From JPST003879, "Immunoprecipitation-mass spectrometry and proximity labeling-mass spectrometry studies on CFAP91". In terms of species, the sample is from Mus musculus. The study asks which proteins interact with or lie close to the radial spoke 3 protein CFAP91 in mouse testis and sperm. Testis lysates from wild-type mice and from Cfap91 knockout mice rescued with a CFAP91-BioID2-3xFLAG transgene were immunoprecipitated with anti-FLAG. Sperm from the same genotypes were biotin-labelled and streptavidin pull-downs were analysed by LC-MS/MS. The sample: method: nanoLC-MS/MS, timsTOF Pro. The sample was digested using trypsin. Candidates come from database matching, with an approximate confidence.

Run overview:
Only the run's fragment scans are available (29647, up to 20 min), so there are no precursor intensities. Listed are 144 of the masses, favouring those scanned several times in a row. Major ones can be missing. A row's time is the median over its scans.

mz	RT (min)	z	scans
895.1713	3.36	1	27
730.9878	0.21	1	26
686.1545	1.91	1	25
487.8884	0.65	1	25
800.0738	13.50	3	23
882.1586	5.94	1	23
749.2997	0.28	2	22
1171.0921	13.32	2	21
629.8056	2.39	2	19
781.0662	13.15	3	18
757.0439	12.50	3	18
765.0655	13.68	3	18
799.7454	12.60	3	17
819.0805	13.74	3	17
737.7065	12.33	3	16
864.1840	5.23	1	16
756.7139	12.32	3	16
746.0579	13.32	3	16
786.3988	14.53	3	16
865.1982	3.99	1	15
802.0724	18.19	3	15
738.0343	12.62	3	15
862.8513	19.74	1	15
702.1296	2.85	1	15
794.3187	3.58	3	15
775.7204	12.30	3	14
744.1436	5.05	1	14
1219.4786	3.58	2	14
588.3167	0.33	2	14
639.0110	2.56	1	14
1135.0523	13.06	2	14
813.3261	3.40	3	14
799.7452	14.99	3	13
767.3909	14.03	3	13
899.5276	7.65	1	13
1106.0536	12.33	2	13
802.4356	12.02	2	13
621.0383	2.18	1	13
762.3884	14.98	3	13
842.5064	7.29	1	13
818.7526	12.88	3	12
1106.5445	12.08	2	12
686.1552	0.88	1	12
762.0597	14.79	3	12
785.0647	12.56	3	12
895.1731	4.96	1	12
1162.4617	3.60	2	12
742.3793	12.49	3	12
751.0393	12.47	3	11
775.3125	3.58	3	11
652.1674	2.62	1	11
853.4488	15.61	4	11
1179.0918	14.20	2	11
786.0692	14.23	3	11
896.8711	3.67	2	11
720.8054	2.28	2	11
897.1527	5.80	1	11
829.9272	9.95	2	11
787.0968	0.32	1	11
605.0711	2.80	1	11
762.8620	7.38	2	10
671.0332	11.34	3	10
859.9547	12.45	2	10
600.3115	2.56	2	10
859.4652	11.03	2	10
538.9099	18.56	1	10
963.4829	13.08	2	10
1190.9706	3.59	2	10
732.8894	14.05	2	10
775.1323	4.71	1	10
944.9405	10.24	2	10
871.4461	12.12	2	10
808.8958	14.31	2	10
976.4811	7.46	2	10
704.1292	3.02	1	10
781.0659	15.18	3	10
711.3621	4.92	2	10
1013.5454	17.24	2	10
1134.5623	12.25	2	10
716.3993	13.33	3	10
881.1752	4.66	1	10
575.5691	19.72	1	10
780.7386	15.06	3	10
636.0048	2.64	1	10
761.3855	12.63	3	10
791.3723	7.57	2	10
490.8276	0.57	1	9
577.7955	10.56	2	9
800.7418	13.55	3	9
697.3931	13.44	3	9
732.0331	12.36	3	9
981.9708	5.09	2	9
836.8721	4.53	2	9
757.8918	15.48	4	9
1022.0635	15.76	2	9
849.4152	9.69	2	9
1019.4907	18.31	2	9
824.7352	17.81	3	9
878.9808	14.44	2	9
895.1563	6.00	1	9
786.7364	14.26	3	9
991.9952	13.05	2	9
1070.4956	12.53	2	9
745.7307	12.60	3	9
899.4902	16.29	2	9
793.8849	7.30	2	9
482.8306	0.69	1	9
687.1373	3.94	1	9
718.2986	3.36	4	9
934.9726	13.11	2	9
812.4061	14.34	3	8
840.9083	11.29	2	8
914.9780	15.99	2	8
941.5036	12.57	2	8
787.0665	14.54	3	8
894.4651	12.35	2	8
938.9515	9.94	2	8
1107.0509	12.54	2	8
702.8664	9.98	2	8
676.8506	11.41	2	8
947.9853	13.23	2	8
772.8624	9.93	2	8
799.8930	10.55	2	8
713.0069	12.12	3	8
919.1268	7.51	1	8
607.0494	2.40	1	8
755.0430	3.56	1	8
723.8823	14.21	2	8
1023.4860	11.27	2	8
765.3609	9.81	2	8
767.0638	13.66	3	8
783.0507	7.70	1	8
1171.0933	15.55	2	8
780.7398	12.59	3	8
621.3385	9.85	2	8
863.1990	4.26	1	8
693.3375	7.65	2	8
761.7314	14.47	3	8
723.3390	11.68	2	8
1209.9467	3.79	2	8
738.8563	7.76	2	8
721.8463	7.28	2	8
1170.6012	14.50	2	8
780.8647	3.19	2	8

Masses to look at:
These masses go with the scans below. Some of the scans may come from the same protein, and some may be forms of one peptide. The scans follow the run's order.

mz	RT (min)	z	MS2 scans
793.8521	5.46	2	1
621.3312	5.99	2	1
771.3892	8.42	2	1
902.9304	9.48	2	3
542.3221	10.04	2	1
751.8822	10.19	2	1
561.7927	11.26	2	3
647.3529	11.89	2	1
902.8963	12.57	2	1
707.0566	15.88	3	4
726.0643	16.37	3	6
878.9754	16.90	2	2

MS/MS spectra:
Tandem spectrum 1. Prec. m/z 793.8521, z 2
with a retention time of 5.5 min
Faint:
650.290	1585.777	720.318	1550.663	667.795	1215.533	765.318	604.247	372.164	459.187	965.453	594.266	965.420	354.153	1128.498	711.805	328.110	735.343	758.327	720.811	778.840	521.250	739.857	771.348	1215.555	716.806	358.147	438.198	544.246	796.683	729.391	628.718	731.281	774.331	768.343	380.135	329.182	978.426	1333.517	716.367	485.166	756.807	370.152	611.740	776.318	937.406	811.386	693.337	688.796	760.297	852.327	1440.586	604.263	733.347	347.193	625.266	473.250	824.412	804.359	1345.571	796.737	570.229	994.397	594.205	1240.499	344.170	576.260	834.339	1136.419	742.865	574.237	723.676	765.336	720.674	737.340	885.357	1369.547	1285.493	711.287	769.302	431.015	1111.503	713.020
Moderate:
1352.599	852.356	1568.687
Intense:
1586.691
Matched peaks: {"y3 +EAK": 347.193, "y6 +SDT": 650.290, "y7 +D": 765.318, "y8 +S": 852.356, "y9 +L": 965.453, "y10 +Y": 1128.498, "y11 +S": 1215.533, "y12 +H": 1352.599, "y13^2 +S": 720.318, "b3 +FSH": 372.164, "b6 +SYL": 735.343, "b8 +SD": 937.406, "b10^2 +SD": 570.229, "b11 +T": 1240.499, "b12 +E": 1369.547, "b13 +A": 1440.586, "b13^2": 720.811, "y3-H2O": 329.182, "y8-H2O": 834.339, "y12-H2O^2": 667.795, "b3-H2O": 354.153, "b5-H2O": 604.247, "b7-H2O": 804.359, "b13-H2O^2": 711.805, "a3": 344.170, "parent": 1586.691}
Likeliest peptide: FSHSYLSDSDTEAK (prob. 99%)
Source protein: Unconventional myosin-XVIIIa (Myo18a, Q9JMH9)

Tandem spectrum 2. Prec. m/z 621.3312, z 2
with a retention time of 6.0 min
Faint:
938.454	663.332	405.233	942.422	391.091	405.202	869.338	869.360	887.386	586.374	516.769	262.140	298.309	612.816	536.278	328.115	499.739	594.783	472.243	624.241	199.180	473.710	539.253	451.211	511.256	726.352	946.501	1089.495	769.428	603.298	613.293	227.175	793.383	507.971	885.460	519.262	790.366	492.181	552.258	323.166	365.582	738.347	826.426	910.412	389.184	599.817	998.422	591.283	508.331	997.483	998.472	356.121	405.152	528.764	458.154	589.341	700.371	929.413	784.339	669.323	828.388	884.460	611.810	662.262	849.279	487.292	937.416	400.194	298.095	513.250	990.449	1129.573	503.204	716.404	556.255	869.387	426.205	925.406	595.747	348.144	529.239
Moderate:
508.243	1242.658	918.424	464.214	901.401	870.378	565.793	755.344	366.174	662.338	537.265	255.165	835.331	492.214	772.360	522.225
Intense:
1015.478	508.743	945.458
Matched peaks: {"y2 +DK": 262.140, "y6": 790.366, "y7 +Q": 918.424, "y8 +P": 1015.478, "y8^2": 508.243, "b2 +LL": 227.175, "y6-H2O": 772.360, "y7-NH3": 901.401, "y7-NH3^2": 451.211, "y8-H2O": 997.483, "y8-NH3^2": 499.739, "b6-H2O": 700.371, "a2": 199.180, "parent-NH3^2": 612.816, "internal EHV": 366.174, "internal HVY": 400.194, "internal PQEH": 492.214, "internal EHVY": 529.239, "internal PQEHV": 591.283}
Likeliest peptide: LLPQEHVYDK (prob. 90%)
Source protein: BBSome complex member BBS5 (Bbs5, Q9CZQ9)

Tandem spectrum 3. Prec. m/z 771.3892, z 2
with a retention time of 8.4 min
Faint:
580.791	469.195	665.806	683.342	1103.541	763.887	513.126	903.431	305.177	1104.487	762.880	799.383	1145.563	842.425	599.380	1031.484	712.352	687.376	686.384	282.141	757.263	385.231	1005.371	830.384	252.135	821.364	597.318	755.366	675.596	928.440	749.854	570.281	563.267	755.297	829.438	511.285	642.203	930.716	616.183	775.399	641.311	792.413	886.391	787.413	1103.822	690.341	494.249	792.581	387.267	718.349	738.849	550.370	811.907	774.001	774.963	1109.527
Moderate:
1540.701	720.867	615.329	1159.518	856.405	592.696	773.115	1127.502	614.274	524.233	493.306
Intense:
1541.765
Matched peaks: {"y5": 615.329, "y6 +A": 686.384, "y7 +T": 787.413, "y9 +ED": 1031.484, "y13^2": 720.867, "b5": 511.285, "b7 +ED": 755.366, "b8 +T": 856.405, "y5-H2O": 597.318, "y13-NH3^2": 712.352, "b3-H2O": 252.135, "parent-NH3^2": 762.880, "parent": 1541.765}
Likeliest peptide: TPALQEDTAPLEEK (prob. 90%)
Source protein: DPY30 domain containing 2 (Dydc2, Q9D3X8)

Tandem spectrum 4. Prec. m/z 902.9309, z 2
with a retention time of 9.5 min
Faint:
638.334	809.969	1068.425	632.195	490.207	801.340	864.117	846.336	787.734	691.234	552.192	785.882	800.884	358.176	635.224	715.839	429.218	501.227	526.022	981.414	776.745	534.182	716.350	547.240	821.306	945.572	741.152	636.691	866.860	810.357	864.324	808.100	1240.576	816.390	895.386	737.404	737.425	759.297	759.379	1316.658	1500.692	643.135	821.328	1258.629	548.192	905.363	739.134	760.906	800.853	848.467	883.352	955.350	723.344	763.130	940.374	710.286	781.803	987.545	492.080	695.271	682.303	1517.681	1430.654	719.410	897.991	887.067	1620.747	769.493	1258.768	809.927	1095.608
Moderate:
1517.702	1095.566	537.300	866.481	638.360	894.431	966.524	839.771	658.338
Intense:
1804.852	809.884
Matched peaks: {"y4": 537.300, "y5 +T": 638.360, "y6 +V": 737.425, "y8 +TQ": 966.524, "y9 +E": 1095.566, "y10 +Y": 1258.629, "y11^2 +G": 658.338, "y12 +N(+0.98)": 1430.654, "y12^2": 715.839, "y13 +S": 1517.702, "y14^2 +T": 809.884, "b5": 490.207, "b6 +G": 547.240, "b7 +Y": 710.286, "b9 +ET": 940.374, "y6-H2O": 719.410, "y7-NH3": 848.467, "y13-NH3": 1500.692, "y14-H2O^2": 800.884, "b8-H2O": 821.328, "a7": 682.303, "parent-NH3^2": 894.431, "parent": 1804.852}
Likeliest peptide: SVTSN(+0.98)GYETQVTYNLK (prob. 98%)
Source protein: Disintegrin and metalloproteinase domain-containing protein 2 (Adam2, Q60718)

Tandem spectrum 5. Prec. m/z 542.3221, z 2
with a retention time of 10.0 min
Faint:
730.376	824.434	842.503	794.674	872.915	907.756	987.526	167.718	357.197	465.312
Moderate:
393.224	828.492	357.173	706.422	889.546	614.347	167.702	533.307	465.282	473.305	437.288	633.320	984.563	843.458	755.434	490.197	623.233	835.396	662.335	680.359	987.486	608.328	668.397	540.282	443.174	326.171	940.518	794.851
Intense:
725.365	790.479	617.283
Matched peaks: {"y7": 790.479, "y8 +V": 889.546, "b3 +(+57.02)-HVV": 393.224, "b6 +FGQ": 725.365, "b7 +V": 824.434, "parent-H2O^2": 533.307}
Likeliest peptide: (+57.02)-HVVFGQVIK (prob. 65%); alternatively H(+57.02)VVFGQVIK (prob. 20%)
The doubt is over which residue is modified.
Source protein: Peptidyl-prolyl cis-trans isomerase D (Ppid, Q9CR16)

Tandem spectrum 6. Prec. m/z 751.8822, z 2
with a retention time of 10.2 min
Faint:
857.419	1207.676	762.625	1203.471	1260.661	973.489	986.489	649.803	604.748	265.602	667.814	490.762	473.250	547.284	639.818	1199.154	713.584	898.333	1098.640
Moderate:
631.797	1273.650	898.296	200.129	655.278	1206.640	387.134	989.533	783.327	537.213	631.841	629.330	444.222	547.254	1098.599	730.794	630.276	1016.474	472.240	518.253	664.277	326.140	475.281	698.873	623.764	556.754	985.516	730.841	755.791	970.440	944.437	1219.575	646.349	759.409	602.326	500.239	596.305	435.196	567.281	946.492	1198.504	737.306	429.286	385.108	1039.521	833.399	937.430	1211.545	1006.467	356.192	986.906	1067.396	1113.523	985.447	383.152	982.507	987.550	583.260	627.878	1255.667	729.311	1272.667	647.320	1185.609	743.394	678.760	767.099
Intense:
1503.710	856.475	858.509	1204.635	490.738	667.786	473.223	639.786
Matched peaks: {"y6": 646.349, "y8 +PL": 856.475, "y9 +E": 985.516, "y10 +I": 1098.599, "y12 +SS": 1272.667, "b5": 518.253, "b8 +EPL": 857.419, "b5-H2O": 500.239, "b10-H2O": 1039.521}
Likeliest peptide: ETSSIEPLISDSPK (prob. 90%)
Source protein: Kinesin-like protein KIF9 (Kif9, Q9WV04)

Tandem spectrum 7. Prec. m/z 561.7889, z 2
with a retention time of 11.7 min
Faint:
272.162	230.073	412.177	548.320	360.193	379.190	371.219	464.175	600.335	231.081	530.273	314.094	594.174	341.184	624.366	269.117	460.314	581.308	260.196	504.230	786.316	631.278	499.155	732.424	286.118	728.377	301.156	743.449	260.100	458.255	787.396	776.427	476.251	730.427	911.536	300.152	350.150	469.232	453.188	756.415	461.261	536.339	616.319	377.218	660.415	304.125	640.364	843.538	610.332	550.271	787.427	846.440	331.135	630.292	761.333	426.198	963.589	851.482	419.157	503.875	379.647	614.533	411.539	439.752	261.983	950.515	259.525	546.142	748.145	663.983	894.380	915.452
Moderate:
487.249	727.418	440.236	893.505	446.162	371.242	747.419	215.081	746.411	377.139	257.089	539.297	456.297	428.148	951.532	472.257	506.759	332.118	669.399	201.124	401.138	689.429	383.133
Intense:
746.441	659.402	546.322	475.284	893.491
Matched peaks: {"y2 +LK": 260.196, "y4 +SQ": 475.284, "y5 +A": 546.322, "y6 +L": 659.402, "y7 +S": 746.441, "y8 +F": 893.505, "y9 +G": 950.515, "b2 +(+57.02)-DG": 230.073, "b3 +F": 377.139, "b4 +S": 464.175, "y4-NH3": 458.255, "b4-H2O": 446.162, "b6-H2O": 630.292}
Likeliest peptide: (+57.02)-DGFSLASQLK (prob. 80%); alternatively D(+57.02)GFSLASQLK (prob. 5%)
The doubt is over which residue is modified.
Source protein: Unconventional myosin-XVIIIa (Myo18a, Q9JMH9)

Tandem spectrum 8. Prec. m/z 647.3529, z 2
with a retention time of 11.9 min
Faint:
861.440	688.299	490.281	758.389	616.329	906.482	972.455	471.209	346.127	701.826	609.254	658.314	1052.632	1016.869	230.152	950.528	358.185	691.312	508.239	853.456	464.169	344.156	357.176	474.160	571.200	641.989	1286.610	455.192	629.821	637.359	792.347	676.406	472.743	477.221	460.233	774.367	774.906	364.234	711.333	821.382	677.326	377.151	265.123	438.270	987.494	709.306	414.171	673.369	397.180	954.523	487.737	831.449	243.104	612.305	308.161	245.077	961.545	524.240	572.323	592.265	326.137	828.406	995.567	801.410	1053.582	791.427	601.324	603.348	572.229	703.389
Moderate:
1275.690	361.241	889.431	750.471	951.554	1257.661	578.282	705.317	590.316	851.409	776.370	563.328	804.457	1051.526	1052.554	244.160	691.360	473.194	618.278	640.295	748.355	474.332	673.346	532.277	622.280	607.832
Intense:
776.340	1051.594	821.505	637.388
Matched peaks: {"y3 +LTK": 361.241, "y4 +I": 474.332, "y5 +Y": 637.388, "y6 +L": 750.471, "y7 +A": 821.505, "y9 +TE": 1051.594, "b2 +(+57.02)-GQ": 243.104, "b3 +T": 344.156, "b4 +E": 473.194, "y2-H2O": 230.152, "b3-H2O": 326.137, "b4-H2O": 455.192, "b6-NH3": 640.295}
Likeliest peptide: (+57.02)-GQTEALYILTK (prob. 70%)
Source protein: BBSome complex member BBS5 (Bbs5, Q9CZQ9), if the peptide is right

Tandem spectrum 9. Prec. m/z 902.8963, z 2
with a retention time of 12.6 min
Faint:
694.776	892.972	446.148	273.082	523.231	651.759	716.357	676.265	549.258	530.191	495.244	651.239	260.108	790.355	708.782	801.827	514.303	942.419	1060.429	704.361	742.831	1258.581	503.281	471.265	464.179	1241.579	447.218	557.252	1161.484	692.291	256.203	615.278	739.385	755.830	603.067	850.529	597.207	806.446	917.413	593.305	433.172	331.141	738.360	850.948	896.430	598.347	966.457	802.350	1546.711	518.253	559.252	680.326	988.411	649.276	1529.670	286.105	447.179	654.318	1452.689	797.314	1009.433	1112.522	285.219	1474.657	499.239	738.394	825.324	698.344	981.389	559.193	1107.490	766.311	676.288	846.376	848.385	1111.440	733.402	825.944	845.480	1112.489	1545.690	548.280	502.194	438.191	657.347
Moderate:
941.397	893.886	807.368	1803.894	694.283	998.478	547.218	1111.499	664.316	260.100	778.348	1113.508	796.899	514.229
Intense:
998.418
Matched peaks: {"y4": 503.281, "y6 +DC(+57.02)": 778.348, "y7 +Y": 941.397, "y8 +G": 998.418, "y9 +L": 1111.499, "y10 +F": 1258.581, "y11^2 +T": 680.326, "y12 +D": 1474.657, "y13 +A": 1545.690, "b2 +C(+57.02)V": 260.108, "b3 +A": 331.141, "b5 +DT": 547.218, "b6 +F": 694.283, "b7 +L": 807.368, "b13": 1529.670, "y8-NH3": 981.389, "b6-H2O": 676.265, "b8-H2O": 846.376, "b9-H2O": 1009.433, "parent-H2O^2": 893.886}
Likeliest peptide: C(+57.02)VADTFLGYDC(+57.02)NLEK (prob. 99%)
Source protein: Disintegrin and metalloproteinase domain-containing protein 2 (Adam2, Q60718)

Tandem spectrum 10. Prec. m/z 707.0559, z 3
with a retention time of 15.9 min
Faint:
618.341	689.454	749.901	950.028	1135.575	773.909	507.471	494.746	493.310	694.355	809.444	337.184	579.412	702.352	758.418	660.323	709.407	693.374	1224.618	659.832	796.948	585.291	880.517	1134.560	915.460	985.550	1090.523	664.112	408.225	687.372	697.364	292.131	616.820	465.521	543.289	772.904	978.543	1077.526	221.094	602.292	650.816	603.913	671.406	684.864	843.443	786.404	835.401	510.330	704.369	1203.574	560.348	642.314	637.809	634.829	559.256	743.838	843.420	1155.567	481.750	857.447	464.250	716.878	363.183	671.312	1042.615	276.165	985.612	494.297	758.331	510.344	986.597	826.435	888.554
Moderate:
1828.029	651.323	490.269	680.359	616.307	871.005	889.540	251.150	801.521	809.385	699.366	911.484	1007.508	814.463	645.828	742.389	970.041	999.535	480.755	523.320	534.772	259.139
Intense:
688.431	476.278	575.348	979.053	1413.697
Matched peaks: {"y2 +TR": 276.165, "y4 +LS": 476.278, "y5 +V": 575.348, "y6 +L": 688.431, "y7 +L": 801.521, "y8 +S": 888.554, "y9 +P": 985.612, "y9^2": 493.310, "y10 +G": 1042.615, "y15^2": 814.463, "y16^2 +L": 871.005, "y17 +S": 1828.029, "y18^2 +A": 950.028, "y19^2 +G": 978.543, "b2 +YG": 221.094, "b3 +A": 292.131, "b7": 742.389, "b8 +T": 843.443, "b10 +YA": 1077.526, "b11 +G": 1134.560, "b12^2 +P": 616.307, "b13^2 +S": 659.832, "b15^2 +LL": 772.904, "y2-NH3": 259.139, "y6-NH3": 671.406, "y19-NH3^2": 970.041, "b9-H2O^2": 494.746, "b13-H2O^2": 650.816, "b14-H2O": 1413.697, "internal LH": 251.150, "internal PSLLV": 510.330}
Likeliest peptide: YGASLLHTYAGPSLLVLSTR (prob. 99%)
Source protein: Unconventional myosin-XVIIIa (Myo18a, Q9JMH9)

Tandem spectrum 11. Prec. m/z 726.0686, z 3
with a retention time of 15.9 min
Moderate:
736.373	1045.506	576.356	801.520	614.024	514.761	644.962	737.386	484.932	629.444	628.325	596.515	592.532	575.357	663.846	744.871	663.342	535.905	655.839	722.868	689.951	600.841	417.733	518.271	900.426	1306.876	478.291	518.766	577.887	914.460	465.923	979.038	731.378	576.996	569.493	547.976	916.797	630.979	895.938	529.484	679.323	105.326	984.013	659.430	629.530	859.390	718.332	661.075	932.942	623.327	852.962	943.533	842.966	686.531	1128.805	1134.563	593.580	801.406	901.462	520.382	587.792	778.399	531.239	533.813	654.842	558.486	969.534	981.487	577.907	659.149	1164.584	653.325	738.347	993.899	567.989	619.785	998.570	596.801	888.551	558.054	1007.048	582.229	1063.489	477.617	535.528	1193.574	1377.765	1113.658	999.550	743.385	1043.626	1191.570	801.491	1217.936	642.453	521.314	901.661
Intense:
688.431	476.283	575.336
Relative to scan 10, this peptide measures about 57.04 Da heavier. The peaks in common include scan 10's y4, y5, y6, y7 and y8. Shifted by that mass, divided by the ion's charge: that scan's b10 to 1134.563, b15^2 to 801.406, y15^2 to 842.966, y19^2 to 1007.048.
Matched peaks: {"y4": 476.283, "y5 +V": 575.357, "y6 +L": 688.431, "y7 +L": 801.520, "y8 +S": 888.551, "y11 +AGP": 1113.658, "y13 +TY": 1377.765, "y15^2 +LH(+57.02)": 842.966, "y19^2": 1007.048, "b10": 1134.563, "b11 +G": 1191.570, "b14^2 +PSL": 744.871, "b15^2 +L": 801.406, "y18-H2O^2": 969.534, "b9-H2O": 1045.506, "b13-H2O^2": 679.323}
Likeliest peptide: YGASLLH(+57.02)TYAGPSLLVLSTR (prob. 65%); alternatively (+57.02)-YGASLLHTYAGPSLLVLSTR (prob. 5%)
The doubt is over which residue is modified.
Source protein: Unconventional myosin-XVIIIa (Myo18a, Q9JMH9), if the peptide is right

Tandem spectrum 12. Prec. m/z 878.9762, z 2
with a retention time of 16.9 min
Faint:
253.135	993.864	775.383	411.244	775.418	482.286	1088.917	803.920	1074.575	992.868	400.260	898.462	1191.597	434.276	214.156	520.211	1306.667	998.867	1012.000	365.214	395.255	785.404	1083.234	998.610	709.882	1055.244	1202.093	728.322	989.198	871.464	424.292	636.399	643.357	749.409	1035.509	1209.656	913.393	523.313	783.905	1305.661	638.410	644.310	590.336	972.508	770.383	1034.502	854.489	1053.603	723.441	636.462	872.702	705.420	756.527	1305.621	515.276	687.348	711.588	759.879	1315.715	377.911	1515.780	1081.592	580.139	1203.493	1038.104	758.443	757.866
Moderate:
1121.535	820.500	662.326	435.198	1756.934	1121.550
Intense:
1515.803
Matched peaks: {"y4": 435.198, "y6 +NI": 662.326, "y7 +L": 775.418, "y9 +C(+57.02)V": 1034.502, "y10 +S": 1121.550, "y12 +AL": 1305.661, "y13^2 +I": 709.882, "y14 +P": 1515.803, "b6": 636.399, "b7 +S": 723.441, "b11": 1209.656, "y14-H2O^2": 749.409, "b4-H2O": 434.276, "b7-H2O": 705.420, "a2": 214.156, "parent": 1756.934, "y9 M+1": 1035.509, "y12 M+1": 1306.667}
Likeliest peptide: LQPIALSC(+57.02)VLNIGAC(+57.02)K (prob. 99%)
Source protein: Peptidyl-prolyl cis-trans isomerase D (Ppid, Q9CR16)

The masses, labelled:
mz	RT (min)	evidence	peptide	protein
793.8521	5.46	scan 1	FSHSYLSDSDTEAK	Myo18a
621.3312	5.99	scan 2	LLPQEHVYDK	Bbs5
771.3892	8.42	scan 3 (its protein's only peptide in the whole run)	TPALQEDTAPLEEK	Dydc2 (rests on one peptide)
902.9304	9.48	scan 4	SVTSN(+0.98)GYETQVTYNLK	Adam2
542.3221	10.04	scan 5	(+57.02)-HVVFGQVIK (site uncertain)	Ppid
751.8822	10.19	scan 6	ETSSIEPLISDSPK	Kif9
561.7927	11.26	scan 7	(+57.02)-DGFSLASQLK (site uncertain)	Myo18a
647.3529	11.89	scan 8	(+57.02)-GQTEALYILTK (uncertain)	Bbs5, if the peptide is right
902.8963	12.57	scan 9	C(+57.02)VADTFLGYDC(+57.02)NLEK	Adam2
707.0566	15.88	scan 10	YGASLLHTYAGPSLLVLSTR	Myo18a
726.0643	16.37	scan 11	YGASLLH(+57.02)TYAGPSLLVLSTR (uncertain)	Myo18a, if the peptide is right
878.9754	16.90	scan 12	LQPIALSC(+57.02)VLNIGAC(+57.02)K	Ppid

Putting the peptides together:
- Scans 1, 7 and 10: 3 peptides of Unconventional myosin-XVIIIa (Myo18a, Q9JMH9). These scans cover residues 358-367, 429-448 and 2031-2044 of its 2050 residues. Scan 11 may belong here too.
- Scans 4 and 9: 2 peptides of Disintegrin and metalloproteinase domain-containing protein 2 (Adam2, Q60718). These scans cover residues 41-56 and 609-623 of its 735 residues.
- Scans 5 and 12: 2 peptides of Peptidyl-prolyl cis-trans isomerase D (Ppid, Q9CR16). These scans cover residues 146-154 and 268-283 of its 370 residues.